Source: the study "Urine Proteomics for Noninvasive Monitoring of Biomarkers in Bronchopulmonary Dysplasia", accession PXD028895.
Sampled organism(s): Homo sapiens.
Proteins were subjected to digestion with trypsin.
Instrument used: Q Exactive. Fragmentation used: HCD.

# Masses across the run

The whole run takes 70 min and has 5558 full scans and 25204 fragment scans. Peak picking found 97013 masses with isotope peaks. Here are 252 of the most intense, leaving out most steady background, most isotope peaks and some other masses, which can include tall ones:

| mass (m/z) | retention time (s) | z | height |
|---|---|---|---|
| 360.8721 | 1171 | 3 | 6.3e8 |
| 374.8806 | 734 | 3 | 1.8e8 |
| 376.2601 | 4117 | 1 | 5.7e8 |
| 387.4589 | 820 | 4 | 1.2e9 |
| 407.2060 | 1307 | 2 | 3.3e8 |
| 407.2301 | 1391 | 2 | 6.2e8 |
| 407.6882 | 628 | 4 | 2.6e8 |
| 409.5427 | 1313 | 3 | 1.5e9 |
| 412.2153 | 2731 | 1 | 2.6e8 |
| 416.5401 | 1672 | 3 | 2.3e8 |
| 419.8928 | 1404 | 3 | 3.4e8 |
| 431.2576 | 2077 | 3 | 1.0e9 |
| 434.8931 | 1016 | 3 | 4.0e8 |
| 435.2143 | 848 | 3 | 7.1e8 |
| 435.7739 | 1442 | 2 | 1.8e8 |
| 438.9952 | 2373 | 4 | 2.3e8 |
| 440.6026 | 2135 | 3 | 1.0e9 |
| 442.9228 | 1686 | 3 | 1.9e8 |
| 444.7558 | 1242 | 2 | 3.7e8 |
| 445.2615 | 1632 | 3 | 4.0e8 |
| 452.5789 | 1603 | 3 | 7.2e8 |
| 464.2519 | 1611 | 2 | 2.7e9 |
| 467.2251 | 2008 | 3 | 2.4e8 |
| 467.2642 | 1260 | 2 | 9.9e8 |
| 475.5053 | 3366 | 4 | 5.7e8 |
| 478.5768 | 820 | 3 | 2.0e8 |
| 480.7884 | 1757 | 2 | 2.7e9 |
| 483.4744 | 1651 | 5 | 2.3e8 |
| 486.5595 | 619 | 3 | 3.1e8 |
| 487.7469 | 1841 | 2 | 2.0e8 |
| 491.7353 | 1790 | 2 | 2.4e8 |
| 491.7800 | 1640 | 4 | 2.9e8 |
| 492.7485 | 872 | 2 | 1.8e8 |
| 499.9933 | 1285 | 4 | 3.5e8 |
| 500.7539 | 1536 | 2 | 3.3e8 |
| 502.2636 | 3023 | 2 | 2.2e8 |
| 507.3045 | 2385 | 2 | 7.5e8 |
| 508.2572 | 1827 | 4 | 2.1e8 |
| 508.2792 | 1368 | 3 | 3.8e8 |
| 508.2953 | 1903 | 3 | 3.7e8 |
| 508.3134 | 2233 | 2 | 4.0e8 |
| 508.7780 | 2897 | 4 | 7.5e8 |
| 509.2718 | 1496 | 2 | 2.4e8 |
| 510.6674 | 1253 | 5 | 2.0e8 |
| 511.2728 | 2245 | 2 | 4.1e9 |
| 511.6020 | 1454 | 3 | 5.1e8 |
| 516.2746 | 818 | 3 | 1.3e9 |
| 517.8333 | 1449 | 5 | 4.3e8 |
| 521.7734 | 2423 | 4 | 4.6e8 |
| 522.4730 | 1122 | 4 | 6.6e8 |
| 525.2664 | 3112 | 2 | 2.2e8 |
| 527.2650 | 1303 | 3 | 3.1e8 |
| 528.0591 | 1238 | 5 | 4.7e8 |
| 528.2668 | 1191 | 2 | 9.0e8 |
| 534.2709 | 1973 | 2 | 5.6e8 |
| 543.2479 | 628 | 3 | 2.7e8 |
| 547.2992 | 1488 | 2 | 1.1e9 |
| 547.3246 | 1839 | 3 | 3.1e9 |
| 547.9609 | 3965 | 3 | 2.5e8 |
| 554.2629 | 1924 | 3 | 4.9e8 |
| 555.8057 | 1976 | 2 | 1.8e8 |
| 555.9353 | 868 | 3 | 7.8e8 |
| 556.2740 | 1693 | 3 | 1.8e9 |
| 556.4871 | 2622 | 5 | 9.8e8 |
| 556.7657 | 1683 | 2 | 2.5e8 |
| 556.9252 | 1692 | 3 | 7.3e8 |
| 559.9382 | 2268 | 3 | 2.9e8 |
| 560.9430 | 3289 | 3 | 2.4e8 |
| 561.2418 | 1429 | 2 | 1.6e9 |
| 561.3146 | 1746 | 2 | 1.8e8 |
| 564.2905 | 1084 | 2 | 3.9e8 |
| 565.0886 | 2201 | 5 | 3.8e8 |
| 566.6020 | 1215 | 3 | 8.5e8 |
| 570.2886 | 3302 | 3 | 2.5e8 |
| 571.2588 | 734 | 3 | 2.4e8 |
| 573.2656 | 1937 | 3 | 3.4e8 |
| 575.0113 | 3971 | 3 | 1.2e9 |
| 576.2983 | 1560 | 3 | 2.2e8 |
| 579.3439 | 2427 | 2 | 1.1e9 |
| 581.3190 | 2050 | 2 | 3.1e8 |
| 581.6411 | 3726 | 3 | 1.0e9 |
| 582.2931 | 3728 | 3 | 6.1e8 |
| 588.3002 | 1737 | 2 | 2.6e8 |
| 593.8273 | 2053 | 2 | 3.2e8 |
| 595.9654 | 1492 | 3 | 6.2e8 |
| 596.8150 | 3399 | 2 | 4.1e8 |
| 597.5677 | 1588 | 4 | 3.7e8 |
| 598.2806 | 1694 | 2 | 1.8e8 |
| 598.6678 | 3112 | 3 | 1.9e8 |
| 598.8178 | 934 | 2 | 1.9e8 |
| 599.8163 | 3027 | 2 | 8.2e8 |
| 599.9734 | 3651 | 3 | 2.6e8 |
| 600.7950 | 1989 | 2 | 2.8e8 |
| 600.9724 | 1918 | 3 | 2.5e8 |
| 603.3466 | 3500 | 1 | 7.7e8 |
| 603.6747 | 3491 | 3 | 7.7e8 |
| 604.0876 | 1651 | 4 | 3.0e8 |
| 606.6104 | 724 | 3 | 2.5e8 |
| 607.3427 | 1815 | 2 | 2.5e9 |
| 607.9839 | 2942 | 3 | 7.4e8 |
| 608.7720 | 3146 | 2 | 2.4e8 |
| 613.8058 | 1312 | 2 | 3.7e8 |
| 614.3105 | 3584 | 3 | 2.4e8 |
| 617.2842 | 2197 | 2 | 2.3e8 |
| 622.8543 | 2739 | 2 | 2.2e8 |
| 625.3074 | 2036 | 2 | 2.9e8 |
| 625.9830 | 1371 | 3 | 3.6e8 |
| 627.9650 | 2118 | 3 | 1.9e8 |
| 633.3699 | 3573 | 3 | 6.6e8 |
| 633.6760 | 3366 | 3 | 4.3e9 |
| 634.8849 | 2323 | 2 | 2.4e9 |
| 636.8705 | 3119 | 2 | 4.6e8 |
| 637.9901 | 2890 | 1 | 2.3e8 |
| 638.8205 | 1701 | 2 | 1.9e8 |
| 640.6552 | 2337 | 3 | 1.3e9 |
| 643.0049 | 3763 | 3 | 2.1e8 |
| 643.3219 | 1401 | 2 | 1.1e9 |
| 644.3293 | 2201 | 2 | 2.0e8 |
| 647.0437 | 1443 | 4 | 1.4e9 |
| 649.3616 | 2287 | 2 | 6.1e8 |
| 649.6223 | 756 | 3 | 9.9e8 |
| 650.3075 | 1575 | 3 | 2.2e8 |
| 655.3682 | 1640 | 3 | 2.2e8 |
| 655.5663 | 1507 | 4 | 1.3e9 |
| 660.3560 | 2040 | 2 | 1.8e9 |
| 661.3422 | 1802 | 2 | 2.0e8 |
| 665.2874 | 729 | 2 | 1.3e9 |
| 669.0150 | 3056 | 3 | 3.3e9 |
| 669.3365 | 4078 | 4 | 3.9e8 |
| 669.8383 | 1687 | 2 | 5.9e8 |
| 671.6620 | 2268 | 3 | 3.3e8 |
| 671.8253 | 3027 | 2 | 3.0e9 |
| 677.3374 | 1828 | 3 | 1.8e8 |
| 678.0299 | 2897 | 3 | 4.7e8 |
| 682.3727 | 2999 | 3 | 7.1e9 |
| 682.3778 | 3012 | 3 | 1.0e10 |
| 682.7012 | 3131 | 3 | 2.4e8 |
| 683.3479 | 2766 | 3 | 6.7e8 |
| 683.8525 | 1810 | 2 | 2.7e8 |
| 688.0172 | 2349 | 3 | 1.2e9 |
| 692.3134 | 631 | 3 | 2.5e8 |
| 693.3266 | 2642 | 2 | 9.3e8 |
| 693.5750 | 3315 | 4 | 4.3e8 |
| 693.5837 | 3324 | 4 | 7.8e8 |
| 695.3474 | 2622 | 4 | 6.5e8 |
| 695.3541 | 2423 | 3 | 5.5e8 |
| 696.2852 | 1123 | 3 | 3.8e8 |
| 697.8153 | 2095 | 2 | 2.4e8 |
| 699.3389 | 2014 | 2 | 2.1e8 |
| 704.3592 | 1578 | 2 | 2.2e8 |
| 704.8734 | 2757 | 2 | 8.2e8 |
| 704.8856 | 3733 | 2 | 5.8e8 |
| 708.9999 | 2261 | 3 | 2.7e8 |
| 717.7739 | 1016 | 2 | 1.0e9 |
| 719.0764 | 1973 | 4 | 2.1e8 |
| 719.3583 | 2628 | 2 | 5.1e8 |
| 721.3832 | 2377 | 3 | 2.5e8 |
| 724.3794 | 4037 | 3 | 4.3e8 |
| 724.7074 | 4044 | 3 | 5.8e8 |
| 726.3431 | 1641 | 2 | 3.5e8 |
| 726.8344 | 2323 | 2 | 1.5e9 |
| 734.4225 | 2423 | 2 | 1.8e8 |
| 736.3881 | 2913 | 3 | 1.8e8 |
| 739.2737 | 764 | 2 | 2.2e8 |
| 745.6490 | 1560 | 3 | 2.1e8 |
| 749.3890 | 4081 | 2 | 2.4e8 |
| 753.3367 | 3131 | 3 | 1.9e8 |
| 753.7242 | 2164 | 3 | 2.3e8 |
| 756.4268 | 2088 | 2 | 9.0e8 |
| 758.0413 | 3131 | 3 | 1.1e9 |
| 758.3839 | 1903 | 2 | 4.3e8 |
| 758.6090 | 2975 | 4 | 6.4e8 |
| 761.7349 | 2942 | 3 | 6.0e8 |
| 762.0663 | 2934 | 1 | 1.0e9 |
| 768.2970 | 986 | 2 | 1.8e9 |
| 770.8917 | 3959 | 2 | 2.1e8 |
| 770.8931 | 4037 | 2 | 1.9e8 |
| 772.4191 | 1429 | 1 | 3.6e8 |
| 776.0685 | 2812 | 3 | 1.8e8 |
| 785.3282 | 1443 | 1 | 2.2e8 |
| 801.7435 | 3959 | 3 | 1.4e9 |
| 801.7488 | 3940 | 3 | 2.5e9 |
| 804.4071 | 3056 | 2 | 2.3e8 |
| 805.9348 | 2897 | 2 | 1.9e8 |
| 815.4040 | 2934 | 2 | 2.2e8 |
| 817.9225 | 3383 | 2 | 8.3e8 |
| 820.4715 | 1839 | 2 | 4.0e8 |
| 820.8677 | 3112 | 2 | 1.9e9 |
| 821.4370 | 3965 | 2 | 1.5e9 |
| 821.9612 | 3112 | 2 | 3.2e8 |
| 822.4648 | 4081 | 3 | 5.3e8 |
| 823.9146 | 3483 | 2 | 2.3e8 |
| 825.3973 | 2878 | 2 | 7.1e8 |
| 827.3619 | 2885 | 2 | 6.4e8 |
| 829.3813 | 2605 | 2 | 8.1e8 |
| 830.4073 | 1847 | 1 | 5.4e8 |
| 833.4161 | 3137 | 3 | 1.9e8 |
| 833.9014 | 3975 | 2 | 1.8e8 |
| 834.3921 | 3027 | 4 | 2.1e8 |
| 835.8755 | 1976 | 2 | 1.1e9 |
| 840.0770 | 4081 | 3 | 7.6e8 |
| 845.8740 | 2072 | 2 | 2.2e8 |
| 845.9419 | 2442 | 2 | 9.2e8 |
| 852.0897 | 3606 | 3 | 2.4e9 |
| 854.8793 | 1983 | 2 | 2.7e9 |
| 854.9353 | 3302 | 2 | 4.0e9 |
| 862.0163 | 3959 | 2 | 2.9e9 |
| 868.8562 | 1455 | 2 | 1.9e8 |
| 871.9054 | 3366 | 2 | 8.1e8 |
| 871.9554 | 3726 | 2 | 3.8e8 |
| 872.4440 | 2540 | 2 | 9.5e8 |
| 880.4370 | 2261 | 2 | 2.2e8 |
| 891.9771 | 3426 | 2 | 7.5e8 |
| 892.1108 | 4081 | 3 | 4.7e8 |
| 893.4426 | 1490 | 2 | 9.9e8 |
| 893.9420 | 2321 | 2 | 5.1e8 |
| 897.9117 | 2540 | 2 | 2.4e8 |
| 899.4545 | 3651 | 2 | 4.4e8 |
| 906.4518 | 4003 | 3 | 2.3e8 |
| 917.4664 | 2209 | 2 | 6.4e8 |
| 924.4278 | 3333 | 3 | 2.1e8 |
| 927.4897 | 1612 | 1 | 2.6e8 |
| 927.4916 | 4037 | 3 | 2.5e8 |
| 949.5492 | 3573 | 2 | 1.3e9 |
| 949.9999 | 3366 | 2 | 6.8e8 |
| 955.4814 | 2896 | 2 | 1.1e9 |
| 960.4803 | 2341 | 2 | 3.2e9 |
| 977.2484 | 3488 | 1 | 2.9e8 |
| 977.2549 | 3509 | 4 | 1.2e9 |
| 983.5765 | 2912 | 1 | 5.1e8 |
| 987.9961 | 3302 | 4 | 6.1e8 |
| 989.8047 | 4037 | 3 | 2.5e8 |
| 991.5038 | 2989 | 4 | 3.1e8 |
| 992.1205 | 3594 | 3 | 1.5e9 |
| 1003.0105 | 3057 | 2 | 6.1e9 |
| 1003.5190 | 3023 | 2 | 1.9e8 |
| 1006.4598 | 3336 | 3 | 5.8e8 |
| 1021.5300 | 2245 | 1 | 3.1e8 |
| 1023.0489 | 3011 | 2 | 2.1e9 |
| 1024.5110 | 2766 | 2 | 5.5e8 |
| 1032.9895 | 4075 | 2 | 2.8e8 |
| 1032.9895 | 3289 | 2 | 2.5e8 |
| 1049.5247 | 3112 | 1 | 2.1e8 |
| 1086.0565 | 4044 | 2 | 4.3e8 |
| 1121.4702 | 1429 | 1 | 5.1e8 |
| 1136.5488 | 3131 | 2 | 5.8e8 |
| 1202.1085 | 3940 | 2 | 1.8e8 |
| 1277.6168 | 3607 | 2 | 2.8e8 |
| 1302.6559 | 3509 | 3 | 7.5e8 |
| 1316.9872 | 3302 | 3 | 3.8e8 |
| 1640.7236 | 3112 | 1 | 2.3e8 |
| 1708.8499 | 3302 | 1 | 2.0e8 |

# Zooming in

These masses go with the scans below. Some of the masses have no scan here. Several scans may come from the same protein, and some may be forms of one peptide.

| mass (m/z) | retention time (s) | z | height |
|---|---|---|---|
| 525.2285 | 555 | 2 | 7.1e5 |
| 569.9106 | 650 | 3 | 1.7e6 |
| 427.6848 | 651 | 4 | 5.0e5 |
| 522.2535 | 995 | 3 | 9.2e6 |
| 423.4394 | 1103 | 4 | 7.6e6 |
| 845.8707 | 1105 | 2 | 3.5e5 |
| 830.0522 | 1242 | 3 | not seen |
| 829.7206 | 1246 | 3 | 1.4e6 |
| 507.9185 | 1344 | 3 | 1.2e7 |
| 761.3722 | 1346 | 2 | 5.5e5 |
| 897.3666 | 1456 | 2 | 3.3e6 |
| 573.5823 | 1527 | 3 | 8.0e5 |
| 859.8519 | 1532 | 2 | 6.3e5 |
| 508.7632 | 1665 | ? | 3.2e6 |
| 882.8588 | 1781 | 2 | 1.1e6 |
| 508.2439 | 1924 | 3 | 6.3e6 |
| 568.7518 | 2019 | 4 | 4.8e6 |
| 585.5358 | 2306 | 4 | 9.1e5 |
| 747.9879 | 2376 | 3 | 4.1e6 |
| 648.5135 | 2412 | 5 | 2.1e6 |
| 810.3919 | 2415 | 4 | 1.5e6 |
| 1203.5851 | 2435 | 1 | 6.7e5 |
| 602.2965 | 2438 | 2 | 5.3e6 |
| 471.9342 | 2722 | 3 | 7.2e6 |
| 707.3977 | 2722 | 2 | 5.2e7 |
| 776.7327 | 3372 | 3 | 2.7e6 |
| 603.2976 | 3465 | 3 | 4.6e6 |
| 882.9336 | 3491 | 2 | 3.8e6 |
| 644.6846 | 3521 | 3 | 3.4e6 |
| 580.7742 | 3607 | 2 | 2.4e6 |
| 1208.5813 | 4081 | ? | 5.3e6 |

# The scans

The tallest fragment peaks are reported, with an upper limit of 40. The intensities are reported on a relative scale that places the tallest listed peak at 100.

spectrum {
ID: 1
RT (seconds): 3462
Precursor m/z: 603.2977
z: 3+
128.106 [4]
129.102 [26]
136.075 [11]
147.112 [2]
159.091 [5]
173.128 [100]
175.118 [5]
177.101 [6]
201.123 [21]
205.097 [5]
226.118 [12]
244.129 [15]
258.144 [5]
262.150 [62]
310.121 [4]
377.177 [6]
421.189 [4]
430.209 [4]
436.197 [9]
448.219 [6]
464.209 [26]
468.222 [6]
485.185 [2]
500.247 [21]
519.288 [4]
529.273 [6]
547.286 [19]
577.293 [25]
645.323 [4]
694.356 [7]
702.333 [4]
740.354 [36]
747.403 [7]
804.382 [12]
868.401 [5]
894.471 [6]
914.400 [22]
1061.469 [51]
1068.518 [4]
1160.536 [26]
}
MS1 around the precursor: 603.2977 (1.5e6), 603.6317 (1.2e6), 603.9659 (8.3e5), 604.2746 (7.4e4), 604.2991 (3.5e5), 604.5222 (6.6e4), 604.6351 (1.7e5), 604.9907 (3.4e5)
Ranked matches: no confident match

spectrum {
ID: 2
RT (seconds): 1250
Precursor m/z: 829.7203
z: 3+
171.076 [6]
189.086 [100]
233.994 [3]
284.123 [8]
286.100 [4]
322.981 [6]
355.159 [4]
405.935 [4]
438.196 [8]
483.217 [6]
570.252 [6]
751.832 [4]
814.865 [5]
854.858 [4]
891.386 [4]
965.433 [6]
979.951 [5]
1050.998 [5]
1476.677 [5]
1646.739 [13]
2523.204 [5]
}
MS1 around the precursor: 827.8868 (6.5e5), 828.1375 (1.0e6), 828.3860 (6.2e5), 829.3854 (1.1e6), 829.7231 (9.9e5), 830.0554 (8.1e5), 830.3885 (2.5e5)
Ranked matches:
#1 STSTQKDSPLNDM(ox)IQSNDLC(cam)SK as its M+2 isotope (speculative, 35%)
#2 STSTQKDSP(ox)LNDMIQSNDLC(cam)SK as its M+2 isotope (speculative, 5%)
Same sequence; the site is what is uncertain.
Protein: Dystonin (DST, Q03001), if the peptide is right
Explained peaks for the first candidate: 189.086 is b2; 171.076 is b2-H2O

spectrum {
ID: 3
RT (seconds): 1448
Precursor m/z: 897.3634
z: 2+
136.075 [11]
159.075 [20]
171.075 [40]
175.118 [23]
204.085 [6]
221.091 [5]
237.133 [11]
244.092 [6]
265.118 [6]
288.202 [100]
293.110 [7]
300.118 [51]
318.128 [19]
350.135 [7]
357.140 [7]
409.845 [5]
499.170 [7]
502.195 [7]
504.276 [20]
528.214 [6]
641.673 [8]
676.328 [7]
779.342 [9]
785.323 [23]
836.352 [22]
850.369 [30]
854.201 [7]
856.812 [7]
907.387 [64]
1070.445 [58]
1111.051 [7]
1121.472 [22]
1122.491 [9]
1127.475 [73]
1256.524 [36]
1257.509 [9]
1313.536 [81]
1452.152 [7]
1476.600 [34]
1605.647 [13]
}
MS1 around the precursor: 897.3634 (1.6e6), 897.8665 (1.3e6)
Ranked matches:
#1 STEYGEGYAC(cam)D(cam)TDLR (good, 90%)
Protein: Uromodulin (UMOD, P07911)
Explained peaks: 175.118 is y1; 288.202 is y2; 504.276 is y4; 676.328 is y5; 836.352 is y6; 907.387 is y7; 1070.445 is y8; 1127.475 is y9; 1256.524 is y10; 1313.536 is y11; 1476.600 is y12; 1605.647 is y13; 318.128 is b3; 171.075 is b2-H2O; 300.118 is b3-H2O; 221.091 is int. YG; 244.092 is int. GEG; 265.118 is int. EY-CO; 293.110 is int. EY; 350.135 is int. EYG; 136.075 is imm Y

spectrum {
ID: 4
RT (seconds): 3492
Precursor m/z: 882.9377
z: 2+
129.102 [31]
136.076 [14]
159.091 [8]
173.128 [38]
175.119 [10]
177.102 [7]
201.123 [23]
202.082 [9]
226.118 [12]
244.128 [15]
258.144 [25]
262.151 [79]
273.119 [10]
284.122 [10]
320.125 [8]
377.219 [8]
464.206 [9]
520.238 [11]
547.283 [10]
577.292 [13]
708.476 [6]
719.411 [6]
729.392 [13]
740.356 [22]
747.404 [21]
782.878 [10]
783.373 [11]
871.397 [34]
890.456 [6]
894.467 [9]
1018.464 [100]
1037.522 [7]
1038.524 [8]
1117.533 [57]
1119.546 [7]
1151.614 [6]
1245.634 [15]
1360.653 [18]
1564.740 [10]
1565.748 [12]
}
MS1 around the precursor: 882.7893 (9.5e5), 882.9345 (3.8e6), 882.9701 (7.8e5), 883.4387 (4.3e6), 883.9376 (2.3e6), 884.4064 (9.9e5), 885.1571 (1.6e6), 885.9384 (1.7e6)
Ranked matches:
#1 SLGFDKVFMYLSDSR (firm, 99%)
Protein: Uromodulin (UMOD, P07911)
Explained peaks: 175.119 is y1; 262.151 is y2; 464.206 is y4; 577.292 is y5; 740.356 is y6; 871.397 is y7; 1018.464 is y8; 1117.533 is y9; 1245.634 is y10; 1360.653 is y11; 1564.740 is y13; 782.878 is y13^2; 201.123 is b2; 258.144 is b3; 520.238 is b5; 747.404 is b7; 894.467 is b8; 729.392 is b7-H2O; 173.128 is a2; 719.411 is a7; 244.128 is int. DK; 320.125 is int. GFD; 136.076 is imm Y; 783.373 is y13^2 M+1; 1565.748 is y13 M+1

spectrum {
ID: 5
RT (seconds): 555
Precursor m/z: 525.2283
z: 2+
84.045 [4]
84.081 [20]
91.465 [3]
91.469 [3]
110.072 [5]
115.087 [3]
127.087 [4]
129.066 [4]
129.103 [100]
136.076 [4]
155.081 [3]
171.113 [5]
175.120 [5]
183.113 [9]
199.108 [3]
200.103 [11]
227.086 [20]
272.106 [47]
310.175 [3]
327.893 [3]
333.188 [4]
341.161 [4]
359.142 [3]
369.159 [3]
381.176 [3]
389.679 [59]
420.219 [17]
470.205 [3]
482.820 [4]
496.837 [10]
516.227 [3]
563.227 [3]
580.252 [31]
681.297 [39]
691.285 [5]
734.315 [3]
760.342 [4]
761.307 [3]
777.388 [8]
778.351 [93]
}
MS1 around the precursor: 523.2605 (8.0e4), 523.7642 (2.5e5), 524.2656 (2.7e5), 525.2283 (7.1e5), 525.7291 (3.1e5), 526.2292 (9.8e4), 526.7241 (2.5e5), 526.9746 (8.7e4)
Ranked matches:
#1 C(pyrocam)KPTC(cam)SGTR (fair, 75%)
Protein: Uromodulin (UMOD, P07911), if the peptide is right
Explained peaks: 175.120 is y1; 333.188 is y3; 420.219 is y4; 580.252 is y5; 681.297 is y6; 778.351 is y7; 389.679 is y7^2; 272.106 is b2; 369.159 is b3; 470.205 is b4; 359.142 is b6^2; 563.227 is y5-NH3; 760.342 is y7-H2O; 341.161 is a3; 516.227 is prec-H2O^2; 171.113 is int. PT-CO; 199.108 is int. PT; 84.081 is imm K-NH3

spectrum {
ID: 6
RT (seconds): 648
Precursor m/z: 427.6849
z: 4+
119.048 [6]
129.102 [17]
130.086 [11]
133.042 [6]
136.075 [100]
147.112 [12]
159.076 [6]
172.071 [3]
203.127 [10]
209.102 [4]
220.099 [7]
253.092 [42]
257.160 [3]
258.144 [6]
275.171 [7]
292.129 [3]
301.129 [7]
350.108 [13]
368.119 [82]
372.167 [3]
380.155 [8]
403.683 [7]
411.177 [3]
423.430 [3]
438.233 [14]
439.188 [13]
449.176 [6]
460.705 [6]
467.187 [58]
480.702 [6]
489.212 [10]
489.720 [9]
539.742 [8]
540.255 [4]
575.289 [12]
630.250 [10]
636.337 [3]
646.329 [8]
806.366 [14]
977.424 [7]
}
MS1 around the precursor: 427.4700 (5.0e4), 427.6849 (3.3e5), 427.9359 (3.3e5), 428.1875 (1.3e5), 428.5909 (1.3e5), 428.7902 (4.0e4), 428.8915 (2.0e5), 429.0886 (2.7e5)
Ranked matches:
#1 DHDVYTGNC(cam)AHYQK (firm, 99%)
Protein: Angiopoietin-related protein 2 (ANGPTL2, Q9UKU9)
Explained peaks: 147.112 is y1; 275.171 is y2; 438.233 is y3; 575.289 is y4; 646.329 is y5; 806.366 is y6; 403.683 is y6^2; 460.705 is y7^2; 977.424 is y8; 489.212 is y8^2; 539.742 is y9^2; 253.092 is b2; 368.119 is b3; 467.187 is b4; 630.250 is b5; 129.102 is y1-H2O; 130.086 is y1-NH3; 257.160 is y2-H2O; 258.144 is y2-NH3; 480.702 is y8-NH3^2; 350.108 is b3-H2O; 449.176 is b4-H2O; 423.430 is prec-NH3^4; 159.076 is int. TG; 172.071 is int. GN; 209.102 is int. AH; 292.129 is int. YQ; 301.129 is int. HY; 372.167 is int. AHY; 133.042 is imm C(cam); 136.075 is imm Y

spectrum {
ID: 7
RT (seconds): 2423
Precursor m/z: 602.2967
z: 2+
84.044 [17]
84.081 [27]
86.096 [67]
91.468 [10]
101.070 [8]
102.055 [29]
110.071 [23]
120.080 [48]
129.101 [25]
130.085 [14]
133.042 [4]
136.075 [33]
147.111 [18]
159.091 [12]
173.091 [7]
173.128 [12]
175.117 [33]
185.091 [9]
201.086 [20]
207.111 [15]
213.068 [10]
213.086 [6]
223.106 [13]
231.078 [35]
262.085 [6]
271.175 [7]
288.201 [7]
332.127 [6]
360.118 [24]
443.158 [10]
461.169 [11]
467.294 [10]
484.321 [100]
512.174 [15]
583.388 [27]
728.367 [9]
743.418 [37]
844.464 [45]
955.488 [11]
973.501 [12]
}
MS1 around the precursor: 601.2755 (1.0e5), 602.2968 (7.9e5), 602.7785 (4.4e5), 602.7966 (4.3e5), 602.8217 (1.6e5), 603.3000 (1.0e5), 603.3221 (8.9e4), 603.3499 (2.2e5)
Ranked matches:
#1 (fo)-MAETC(cam)VPVLR (good, 85%)
Protein: Uromodulin (UMOD, P07911)
Explained peaks: 175.117 is y1; 288.201 is y2; 484.321 is y4; 583.388 is y5; 743.418 is y6; 844.464 is y7; 973.501 is y8; 231.078 is b2; 360.118 is b3; 461.169 is b4; 271.175 is y2-NH3; 467.294 is y4-NH3; 955.488 is y8-H2O; 213.068 is b2-H2O; 443.158 is b4-H2O; 332.127 is a3; 173.091 is int. AE-CO; 201.086 is int. AE; 262.085 is int. TC(cam); 84.044 is imm E-H2O; 86.096 is imm L/I; 102.055 is imm E; 133.042 is imm C(cam)

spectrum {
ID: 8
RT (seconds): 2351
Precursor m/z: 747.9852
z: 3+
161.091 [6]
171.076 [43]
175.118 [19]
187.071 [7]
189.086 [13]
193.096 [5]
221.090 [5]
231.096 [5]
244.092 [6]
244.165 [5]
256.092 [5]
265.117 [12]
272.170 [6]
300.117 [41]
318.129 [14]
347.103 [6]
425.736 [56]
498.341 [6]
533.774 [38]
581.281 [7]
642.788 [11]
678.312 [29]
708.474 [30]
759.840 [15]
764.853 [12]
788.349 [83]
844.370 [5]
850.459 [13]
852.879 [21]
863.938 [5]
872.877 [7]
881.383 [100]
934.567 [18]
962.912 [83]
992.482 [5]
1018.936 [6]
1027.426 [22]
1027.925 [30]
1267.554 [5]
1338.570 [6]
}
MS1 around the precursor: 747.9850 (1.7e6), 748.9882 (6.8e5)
Ranked matches:
#1 STEYGEGYACDTDLRGWYR (firm, 99%)
Protein: Uromodulin (UMOD, P07911)
Explained peaks: 175.118 is y1; 581.281 is y4; 850.459 is y6; 425.736 is y6^2; 533.774 is y8^2; 642.788 is y10^2; 678.312 is y11^2; 759.840 is y12^2; 788.349 is y13^2; 852.879 is y14^2; 881.383 is y15^2; 962.912 is y16^2; 1027.426 is y17^2; 189.086 is b2; 318.129 is b3; 1267.554 is y10-NH3; 1338.570 is y11-NH3; 872.877 is y15-NH3^2; 171.076 is b2-H2O; 300.117 is b3-H2O; 161.091 is a2; 187.071 is int. GE; 193.096 is int. YG-CO; 221.090 is int. YG; 231.096 is int. TE; 244.092 is int. GEG; 1027.925 is y17^2 M+1

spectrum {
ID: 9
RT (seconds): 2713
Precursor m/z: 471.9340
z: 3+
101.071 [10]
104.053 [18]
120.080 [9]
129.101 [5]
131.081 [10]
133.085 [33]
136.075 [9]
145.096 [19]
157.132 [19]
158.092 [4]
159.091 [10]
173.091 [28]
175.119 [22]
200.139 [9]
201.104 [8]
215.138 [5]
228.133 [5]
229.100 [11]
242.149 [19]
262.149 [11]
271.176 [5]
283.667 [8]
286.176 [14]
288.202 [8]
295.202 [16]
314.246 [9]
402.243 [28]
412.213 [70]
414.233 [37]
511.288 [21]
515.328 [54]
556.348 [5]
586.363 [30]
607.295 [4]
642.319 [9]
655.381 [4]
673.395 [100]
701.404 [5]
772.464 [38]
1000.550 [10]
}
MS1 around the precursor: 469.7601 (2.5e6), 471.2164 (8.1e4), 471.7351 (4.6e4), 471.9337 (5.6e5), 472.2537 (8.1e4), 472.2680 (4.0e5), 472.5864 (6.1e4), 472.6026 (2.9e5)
Ranked matches:
#1 TALQPMVSALNIR (firm, 99%)
Protein: Uromodulin (UMOD, P07911)
Explained peaks: 175.119 is y1; 288.202 is y2; 402.243 is y3; 515.328 is y4; 586.363 is y5; 673.395 is y6; 772.464 is y7; 1000.550 is y9; 173.091 is b2; 286.176 is b3; 414.233 is b4; 511.288 is b5; 642.319 is b6; 158.092 is y1-NH3; 271.176 is y2-NH3; 655.381 is y6-H2O; 145.096 is a2; 200.139 is int. LN-CO; 201.104 is int. PM-CO; 228.133 is int. LN; 229.100 is int. PM; 242.149 is int. LQ; 101.071 is imm Q; 104.053 is imm M

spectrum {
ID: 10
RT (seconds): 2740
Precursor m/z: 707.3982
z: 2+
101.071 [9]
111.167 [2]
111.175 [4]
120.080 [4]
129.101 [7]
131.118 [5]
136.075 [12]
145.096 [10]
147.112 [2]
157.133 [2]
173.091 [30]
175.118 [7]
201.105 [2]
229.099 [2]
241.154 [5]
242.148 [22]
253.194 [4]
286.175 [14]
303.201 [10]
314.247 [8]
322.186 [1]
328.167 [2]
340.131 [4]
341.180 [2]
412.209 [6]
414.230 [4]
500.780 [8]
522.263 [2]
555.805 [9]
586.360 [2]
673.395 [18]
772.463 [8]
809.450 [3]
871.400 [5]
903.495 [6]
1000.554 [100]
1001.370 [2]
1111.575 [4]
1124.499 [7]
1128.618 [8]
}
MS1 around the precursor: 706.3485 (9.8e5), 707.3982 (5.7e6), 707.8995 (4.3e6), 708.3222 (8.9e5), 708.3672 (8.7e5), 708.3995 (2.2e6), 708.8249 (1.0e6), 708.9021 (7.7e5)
Same neutral mass as scan 9, in a different charge state and at about the same time. Recurring here: scan 9's b2, b3, b4, y1, y5, y6, y7 and y9.
Ranked matches:
#1 TALQPMVSALNIR (firm, 99%)
Protein: Uromodulin (UMOD, P07911)
Explained peaks: 175.118 is y1; 586.360 is y5; 673.395 is y6; 772.463 is y7; 903.495 is y8; 1000.554 is y9; 500.780 is y9^2; 1128.618 is y10; 173.091 is b2; 286.175 is b3; 414.230 is b4; 1111.575 is y10-NH3; 555.805 is y10-H2O^2; 145.096 is a2; 201.105 is int. PM-CO; 229.099 is int. PM; 242.148 is int. LQ; 328.167 is int. PMV; 101.071 is imm Q

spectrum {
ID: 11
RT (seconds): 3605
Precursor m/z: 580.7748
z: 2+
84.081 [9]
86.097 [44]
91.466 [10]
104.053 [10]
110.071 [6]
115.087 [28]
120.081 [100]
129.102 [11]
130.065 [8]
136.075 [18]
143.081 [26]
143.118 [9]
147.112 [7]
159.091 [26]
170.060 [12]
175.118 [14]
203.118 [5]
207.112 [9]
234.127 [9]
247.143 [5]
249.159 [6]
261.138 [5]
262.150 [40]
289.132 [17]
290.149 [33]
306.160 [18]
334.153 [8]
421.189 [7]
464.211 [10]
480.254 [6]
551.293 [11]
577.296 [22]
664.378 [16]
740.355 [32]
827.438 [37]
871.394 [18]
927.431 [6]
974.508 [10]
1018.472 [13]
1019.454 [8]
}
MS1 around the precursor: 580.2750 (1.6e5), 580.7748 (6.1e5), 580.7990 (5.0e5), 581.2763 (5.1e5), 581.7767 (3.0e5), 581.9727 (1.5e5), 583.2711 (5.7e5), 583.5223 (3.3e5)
Compared with scan 4, this peptide measures about 604.33 Da lighter. The peaks in common include scan 4's y1, y2, y4, y5, y6, y7 and y8. Moved by the same mass: scan 4's b7 to 143.081 (b1 here), b8 to 290.149 (b2 here).
Ranked matches:
#1 (carb)-VFMYLSDSR (good, 85%)
Protein: Uromodulin (UMOD, P07911)
Explained peaks: 175.118 is y1; 262.150 is y2; 464.211 is y4; 577.296 is y5; 740.355 is y6; 871.394 is y7; 1018.472 is y8; 143.081 is b1; 290.149 is b2; 421.189 is b3; 115.087 is a1; 86.097 is imm L/I; 104.053 is imm M; 120.081 is imm F; 136.075 is imm Y

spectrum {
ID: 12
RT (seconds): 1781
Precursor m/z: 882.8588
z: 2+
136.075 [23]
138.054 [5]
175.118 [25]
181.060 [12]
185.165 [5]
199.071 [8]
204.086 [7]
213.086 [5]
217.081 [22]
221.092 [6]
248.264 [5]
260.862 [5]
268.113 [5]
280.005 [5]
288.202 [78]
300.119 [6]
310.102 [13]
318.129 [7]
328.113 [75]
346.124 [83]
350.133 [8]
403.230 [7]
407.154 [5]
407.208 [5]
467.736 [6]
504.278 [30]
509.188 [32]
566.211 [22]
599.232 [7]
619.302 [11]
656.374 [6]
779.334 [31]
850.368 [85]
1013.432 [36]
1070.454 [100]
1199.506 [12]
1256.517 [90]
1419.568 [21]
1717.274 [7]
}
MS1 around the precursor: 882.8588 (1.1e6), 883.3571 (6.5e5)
Compared with scan 3, this peptide measures about 29.01 Da lighter. Recurring here: that scan's y1, y2 and y4.
Ranked matches:
#1 (fo)-STEYGEGYAC(cam)DTDLR (good, 85%)
Protein: Uromodulin (UMOD, P07911)
Explained peaks: 175.118 is y1; 288.202 is y2; 403.230 is y3; 504.278 is y4; 619.302 is y5; 779.334 is y6; 850.368 is y7; 1013.432 is y8; 1070.454 is y9; 1199.506 is y10; 1256.517 is y11; 1419.568 is y12; 217.081 is b2; 346.124 is b3; 509.188 is b4; 566.211 is b5; 199.071 is b2-H2O; 328.113 is b3-H2O; 318.129 is a3; 221.092 is int. YG; 350.133 is int. EYG; 407.154 is int. YGEG; 136.075 is imm Y

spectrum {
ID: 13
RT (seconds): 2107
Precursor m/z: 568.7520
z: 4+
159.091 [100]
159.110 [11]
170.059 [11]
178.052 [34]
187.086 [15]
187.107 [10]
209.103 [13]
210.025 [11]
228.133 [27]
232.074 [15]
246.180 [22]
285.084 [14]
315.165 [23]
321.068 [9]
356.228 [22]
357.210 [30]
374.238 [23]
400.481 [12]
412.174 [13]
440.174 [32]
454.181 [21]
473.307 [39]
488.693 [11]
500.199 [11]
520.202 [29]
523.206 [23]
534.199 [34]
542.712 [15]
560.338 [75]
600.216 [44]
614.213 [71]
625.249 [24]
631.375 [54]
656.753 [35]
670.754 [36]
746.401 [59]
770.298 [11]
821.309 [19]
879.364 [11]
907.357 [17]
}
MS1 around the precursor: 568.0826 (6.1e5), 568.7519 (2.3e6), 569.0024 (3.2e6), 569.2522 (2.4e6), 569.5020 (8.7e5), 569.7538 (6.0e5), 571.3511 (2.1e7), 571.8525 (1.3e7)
Ranked matches:
#1 AC(cam)AHWSGHC(cam)C(cam)LWDASVQVK (firm, 99%)
Protein: Uromodulin (UMOD, P07911)
Explained peaks: 246.180 is y2; 374.238 is y3; 473.307 is y4; 560.338 is y5; 631.375 is y6; 746.401 is y7; 232.074 is b2; 770.298 is b7; 907.357 is b8; 454.181 is b8^2; 534.199 is b9^2; 614.213 is b10^2; 670.754 is b11^2; 821.309 is b13^2; 356.228 is y3-H2O; 357.210 is y3-NH3; 879.364 is a8; 159.110 is int. SV-CO; 187.107 is int. SV; 209.103 is int. AH; 228.133 is int. VQ; 315.165 is int. SVQ; 321.068 is int. C(cam)C(cam); 159.091 is imm W

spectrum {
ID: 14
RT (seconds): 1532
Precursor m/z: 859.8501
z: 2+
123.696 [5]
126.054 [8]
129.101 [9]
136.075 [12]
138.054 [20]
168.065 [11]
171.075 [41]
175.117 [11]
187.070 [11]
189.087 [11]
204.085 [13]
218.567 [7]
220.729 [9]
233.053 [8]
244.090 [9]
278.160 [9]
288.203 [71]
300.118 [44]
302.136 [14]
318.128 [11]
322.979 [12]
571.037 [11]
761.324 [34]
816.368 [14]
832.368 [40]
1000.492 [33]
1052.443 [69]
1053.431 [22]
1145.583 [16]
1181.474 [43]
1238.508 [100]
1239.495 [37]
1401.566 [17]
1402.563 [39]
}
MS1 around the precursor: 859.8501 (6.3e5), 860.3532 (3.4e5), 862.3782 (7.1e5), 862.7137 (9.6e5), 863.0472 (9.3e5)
Ranked matches:
#1 STEYGEGYAC(cam)D(-h2o)TDLR (tentative, 40%)
#2 STEYGEGYAC(cam)DTD(-h2o)LR (tentative, 40%)
#3 STEYGEGYAC(cam)DT(-h2o)DLR (speculative, 10%)
Same sequence; the site is what is uncertain.
Protein: Uromodulin (UMOD, P07911)
Explained peaks for the first candidate: 175.117 is y1; 288.203 is y2; 761.324 is y6; 832.368 is y7; 1052.443 is y9; 1181.474 is y10; 1238.508 is y11; 1401.566 is y12; 189.087 is b2; 318.128 is b3; 171.075 is b2-H2O; 300.118 is b3-H2O; 187.070 is int. GE; 136.075 is imm Y

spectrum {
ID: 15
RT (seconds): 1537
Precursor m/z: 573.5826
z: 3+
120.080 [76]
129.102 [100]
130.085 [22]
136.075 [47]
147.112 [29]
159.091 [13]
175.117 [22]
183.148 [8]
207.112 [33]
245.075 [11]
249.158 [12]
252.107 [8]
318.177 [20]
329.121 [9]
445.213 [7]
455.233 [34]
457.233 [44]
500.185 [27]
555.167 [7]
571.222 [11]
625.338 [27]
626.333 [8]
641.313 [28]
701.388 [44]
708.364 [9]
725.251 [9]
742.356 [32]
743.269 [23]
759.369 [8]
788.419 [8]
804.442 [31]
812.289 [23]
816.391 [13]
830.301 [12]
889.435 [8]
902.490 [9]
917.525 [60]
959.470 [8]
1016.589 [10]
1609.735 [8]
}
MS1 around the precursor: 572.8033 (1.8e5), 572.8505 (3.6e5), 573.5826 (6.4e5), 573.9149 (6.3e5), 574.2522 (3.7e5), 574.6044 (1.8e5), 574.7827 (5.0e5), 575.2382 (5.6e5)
Ranked matches:
#1 (fo)-YHGNAGDSFTWHNGK (good, 90%)
Protein: Angiopoietin-related protein 2 (ANGPTL2, Q9UKU9)
Explained peaks: 147.112 is y1; 318.177 is y3; 455.233 is y4; 641.313 is y5; 742.356 is y6; 889.435 is y7; 445.213 is y7^2; 329.121 is b2; 500.185 is b4; 571.222 is b5; 743.269 is b7; 830.301 is b8; 129.102 is y1-H2O; 130.085 is y1-NH3; 725.251 is b7-H2O; 812.289 is b8-H2O; 252.107 is int. HN; 120.080 is imm F; 136.075 is imm Y; 159.091 is imm W

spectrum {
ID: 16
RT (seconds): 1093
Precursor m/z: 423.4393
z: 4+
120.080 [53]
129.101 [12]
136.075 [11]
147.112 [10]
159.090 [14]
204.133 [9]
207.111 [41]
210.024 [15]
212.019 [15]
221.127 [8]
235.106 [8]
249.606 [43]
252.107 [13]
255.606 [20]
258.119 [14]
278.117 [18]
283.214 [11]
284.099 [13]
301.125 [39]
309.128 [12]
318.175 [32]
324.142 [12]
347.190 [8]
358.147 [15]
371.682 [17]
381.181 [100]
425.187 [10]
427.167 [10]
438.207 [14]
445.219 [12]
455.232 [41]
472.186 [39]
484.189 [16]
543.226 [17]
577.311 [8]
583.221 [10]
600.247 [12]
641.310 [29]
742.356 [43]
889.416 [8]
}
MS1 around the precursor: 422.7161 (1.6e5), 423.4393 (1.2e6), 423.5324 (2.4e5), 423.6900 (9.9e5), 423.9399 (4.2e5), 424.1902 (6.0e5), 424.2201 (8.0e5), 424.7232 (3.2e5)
Compared with scan 15, this peptide measures about 28.00 Da lighter. The peaks in common include scan 15's y1, y3, y4, y5, y6, y7 and y7^2. Shifted by that mass: that scan's b2 to 301.125, b4 to 472.186, b5 to 543.226.
Ranked matches:
#1 YHGNAGDSFTWHNGK (firm, 99%)
Protein: Angiopoietin-related protein 2 (ANGPTL2, Q9UKU9)
Explained peaks: 147.112 is y1; 204.133 is y2; 318.175 is y3; 455.232 is y4; 641.310 is y5; 742.356 is y6; 371.682 is y6^2; 889.416 is y7; 445.219 is y7^2; 301.125 is b2; 358.147 is b3; 472.186 is b4; 543.226 is b5; 600.247 is b6; 129.101 is y1-H2O; 438.207 is y4-NH3; 583.221 is b6-NH3; 207.111 is int. SF-CO; 235.106 is int. SF; 252.107 is int. HN; 309.128 is int. HGN; 324.142 is int. WH; 425.187 is int. TWH; 120.080 is imm F; 136.075 is imm Y; 159.090 is imm W

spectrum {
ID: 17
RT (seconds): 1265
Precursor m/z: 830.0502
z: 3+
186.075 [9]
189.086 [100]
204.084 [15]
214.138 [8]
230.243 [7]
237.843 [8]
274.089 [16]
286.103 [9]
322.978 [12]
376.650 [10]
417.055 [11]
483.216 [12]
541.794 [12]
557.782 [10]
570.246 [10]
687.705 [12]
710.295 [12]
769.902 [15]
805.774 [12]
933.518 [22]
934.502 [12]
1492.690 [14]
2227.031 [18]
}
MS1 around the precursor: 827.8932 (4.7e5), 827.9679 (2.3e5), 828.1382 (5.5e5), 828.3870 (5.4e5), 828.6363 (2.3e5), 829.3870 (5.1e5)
Ranked matches:
#1 STSTQKDSPLNDM(ox)IQSNDLC(cam)SK as its M+3 isotope (speculative, 35%)
#2 STSTQKDSP(ox)LNDMIQSNDLC(cam)SK as its M+3 isotope (speculative, 5%)
Same sequence; the site is what is uncertain.
Protein: Dystonin (DST, Q03001), if the peptide is right
Explained peaks for the first candidate: 189.086 is b2

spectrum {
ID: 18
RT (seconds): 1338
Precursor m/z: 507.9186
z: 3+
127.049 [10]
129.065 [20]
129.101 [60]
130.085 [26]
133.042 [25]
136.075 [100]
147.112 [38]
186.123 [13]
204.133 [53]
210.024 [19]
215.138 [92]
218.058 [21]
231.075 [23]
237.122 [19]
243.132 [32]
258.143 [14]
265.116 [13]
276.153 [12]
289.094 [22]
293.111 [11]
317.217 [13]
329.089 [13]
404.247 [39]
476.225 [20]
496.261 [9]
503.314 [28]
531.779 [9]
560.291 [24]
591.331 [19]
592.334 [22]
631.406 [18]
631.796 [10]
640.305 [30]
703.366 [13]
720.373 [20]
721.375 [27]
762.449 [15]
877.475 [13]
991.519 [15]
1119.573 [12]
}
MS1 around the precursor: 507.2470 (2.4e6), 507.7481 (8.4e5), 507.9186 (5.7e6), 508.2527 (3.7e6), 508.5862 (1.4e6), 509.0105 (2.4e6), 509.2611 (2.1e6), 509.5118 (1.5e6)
Ranked matches:
#1 LEC(cam)GANDMKVSLGK (firm, 99%)
Protein: Uromodulin (UMOD, P07911)
Explained peaks: 147.112 is y1; 204.133 is y2; 317.217 is y3; 404.247 is y4; 503.314 is y5; 631.406 is y6; 762.449 is y7; 877.475 is y8; 991.519 is y9; 496.261 is y9^2; 531.779 is y10^2; 1119.573 is y11; 560.291 is y11^2; 640.305 is y12^2; 243.132 is b2; 129.101 is y1-H2O; 130.085 is y1-NH3; 186.123 is y2-H2O; 631.796 is y12-NH3^2; 215.138 is a2; 129.065 is int. GA; 218.058 is int. C(cam)G; 258.143 is int. SLG; 289.094 is int. C(cam)GA; 133.042 is imm C(cam)

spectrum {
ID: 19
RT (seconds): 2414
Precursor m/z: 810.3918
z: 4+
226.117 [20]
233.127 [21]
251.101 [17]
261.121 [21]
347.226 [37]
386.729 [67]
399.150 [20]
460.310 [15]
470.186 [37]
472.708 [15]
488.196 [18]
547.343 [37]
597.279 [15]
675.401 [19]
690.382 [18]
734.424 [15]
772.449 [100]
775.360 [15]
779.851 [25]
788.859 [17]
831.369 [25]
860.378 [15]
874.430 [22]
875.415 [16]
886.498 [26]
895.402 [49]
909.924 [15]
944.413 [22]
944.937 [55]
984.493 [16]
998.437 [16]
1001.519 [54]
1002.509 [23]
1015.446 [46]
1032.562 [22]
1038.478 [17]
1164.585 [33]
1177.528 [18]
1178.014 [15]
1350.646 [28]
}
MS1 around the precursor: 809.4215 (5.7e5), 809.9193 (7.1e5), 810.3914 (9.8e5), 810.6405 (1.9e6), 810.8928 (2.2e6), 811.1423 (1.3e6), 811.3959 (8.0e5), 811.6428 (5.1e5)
Ranked matches:
#1 APYYNYKDPAGHFHQVWYDNPQSISLK (good, 90%)
Protein: Di-N-acetylchitobiase (CTBS, Q01459)
Explained peaks: 347.226 is y3; 460.310 is y4; 547.343 is y5; 675.401 is y6; 772.449 is y7; 386.729 is y7^2; 886.498 is y8; 1001.519 is y9; 1164.585 is y10; 1350.646 is y11; 1015.446 is b8; 831.369 is b14^2; 895.402 is b15^2; 597.279 is b15^3; 944.937 is b16^2; 984.493 is y9-NH3; 226.117 is int. PQ; 233.127 is int. PY-CO; 261.121 is int. PY

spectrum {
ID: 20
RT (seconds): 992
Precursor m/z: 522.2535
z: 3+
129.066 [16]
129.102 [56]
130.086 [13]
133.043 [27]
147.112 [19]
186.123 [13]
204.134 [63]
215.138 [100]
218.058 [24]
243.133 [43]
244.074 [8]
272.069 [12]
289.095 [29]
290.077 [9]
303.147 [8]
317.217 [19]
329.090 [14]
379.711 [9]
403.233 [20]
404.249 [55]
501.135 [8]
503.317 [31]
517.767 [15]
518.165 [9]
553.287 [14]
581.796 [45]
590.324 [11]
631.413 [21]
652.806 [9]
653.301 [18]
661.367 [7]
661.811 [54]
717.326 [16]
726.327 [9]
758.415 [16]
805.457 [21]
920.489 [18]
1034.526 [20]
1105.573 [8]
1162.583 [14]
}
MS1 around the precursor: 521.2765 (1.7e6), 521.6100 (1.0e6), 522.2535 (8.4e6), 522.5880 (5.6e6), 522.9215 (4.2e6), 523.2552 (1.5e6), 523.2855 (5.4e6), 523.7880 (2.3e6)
Ranked matches: not identified

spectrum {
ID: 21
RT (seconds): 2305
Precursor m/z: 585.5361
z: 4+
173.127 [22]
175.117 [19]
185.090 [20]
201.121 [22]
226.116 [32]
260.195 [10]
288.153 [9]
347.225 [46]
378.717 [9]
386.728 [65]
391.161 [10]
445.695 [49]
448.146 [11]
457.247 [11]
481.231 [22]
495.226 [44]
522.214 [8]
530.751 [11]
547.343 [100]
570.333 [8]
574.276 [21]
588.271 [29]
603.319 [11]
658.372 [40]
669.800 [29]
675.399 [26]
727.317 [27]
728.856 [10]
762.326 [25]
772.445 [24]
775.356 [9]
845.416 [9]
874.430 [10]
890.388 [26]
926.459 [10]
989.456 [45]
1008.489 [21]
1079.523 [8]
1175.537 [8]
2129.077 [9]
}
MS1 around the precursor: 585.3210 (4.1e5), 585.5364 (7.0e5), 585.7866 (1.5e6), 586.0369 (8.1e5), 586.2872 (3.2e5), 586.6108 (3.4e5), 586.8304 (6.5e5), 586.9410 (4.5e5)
Against scan 19, the neutral mass is about 899.42 Da lighter. Shared peaks include scan 19's y3, y5, y6, y7 and y7^2. Moved by the same mass, divided by the ion's charge: scan 19's b15^2 to 445.695 (b8^2 here), b16^2 to 495.226 (b9^2 here).
Ranked matches:
#1 DPAGHFHQVWYDNPQSISLK (firm, 99%)
Protein: Di-N-acetylchitobiase (CTBS, Q01459)
Explained peaks: 260.195 is y2; 347.225 is y3; 547.343 is y5; 675.399 is y6; 772.445 is y7; 386.728 is y7^2; 762.326 is b7; 890.388 is b8; 445.695 is b8^2; 989.456 is b9; 495.226 is b9^2; 1175.537 is b10; 588.271 is b10^2; 669.800 is b11^2; 727.317 is b12^2; 658.372 is y6-NH3; 574.276 is y10-NH3^2; 185.090 is a2; 173.127 is int. SI-CO; 201.121 is int. SI; 226.116 is int. PQ; 288.153 is int. SIS

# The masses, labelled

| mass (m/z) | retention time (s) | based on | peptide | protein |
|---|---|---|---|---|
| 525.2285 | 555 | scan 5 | C(pyrocam)KPTC(cam)SGTR (uncertain) | UMOD, if the peptide is right |
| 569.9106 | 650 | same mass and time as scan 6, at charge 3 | DHDVYTGNC(cam)AHYQK | ANGPTL2 |
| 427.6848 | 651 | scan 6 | DHDVYTGNC(cam)AHYQK | ANGPTL2 |
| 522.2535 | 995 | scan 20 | not assigned | - |
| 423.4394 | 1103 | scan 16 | YHGNAGDSFTWHNGK | ANGPTL2 |
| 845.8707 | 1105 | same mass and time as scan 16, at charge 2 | YHGNAGDSFTWHNGK | ANGPTL2 |
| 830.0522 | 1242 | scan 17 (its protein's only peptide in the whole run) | STSTQKDSPLNDM(ox)IQSNDLC(cam)SK as its M+3 isotope (only a guess) | DST, if the peptide is right (rests on one peptide) |
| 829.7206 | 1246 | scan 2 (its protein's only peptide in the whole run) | STSTQKDSPLNDM(ox)IQSNDLC(cam)SK as its M+2 isotope (only a guess) | DST, if the peptide is right (rests on one peptide) |
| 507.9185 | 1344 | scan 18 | LEC(cam)GANDMKVSLGK | UMOD |
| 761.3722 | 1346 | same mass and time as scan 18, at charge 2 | LEC(cam)GANDMKVSLGK | UMOD |
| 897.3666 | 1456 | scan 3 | STEYGEGYAC(cam)D(cam)TDLR | UMOD |
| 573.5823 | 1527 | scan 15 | (fo)-YHGNAGDSFTWHNGK | ANGPTL2 |
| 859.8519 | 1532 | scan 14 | STEYGEGYAC(cam)D(-h2o)TDLR (site uncertain) | UMOD |
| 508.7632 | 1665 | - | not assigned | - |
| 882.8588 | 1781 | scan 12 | (fo)-STEYGEGYAC(cam)DTDLR | UMOD |
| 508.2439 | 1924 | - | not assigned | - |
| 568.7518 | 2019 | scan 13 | AC(cam)AHWSGHC(cam)C(cam)LWDASVQVK | UMOD |
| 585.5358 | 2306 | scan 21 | DPAGHFHQVWYDNPQSISLK | CTBS |
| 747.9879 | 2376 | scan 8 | STEYGEGYACDTDLRGWYR | UMOD |
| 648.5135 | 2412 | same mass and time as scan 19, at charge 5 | APYYNYKDPAGHFHQVWYDNPQSISLK | CTBS |
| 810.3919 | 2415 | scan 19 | APYYNYKDPAGHFHQVWYDNPQSISLK | CTBS |
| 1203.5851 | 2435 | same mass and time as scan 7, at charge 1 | (fo)-MAETC(cam)VPVLR | UMOD |
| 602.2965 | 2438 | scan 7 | (fo)-MAETC(cam)VPVLR | UMOD |
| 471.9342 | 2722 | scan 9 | TALQPMVSALNIR | UMOD |
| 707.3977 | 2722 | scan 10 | TALQPMVSALNIR | UMOD |
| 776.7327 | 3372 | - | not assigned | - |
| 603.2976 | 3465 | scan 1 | not assigned | - |
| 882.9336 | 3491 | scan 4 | SLGFDKVFMYLSDSR | UMOD |
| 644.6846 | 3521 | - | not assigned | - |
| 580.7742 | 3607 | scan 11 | (carb)-VFMYLSDSR | UMOD |
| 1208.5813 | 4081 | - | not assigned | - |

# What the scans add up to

- Scans 3, 4, 7, 8, 9, 10, 11, 12, 13, 14 and 18: 8 peptides of Uromodulin (UMOD, P07911). These scans cover residues 186-204, 213-222, 247-265, 333-346, 351-365 and 437-449 of its 640 residues. Scan 5 may belong here too.
- Scans 6, 15 and 16: 2 peptides of Angiopoietin-related protein 2 (ANGPTL2, Q9UKU9). These scans cover residues 400-414 and 422-435 of its 493 residues.
- Scans 19 and 21: 2 peptides of Di-N-acetylchitobiase (CTBS, Q01459). These scans cover residues 313-339 of its 385 residues.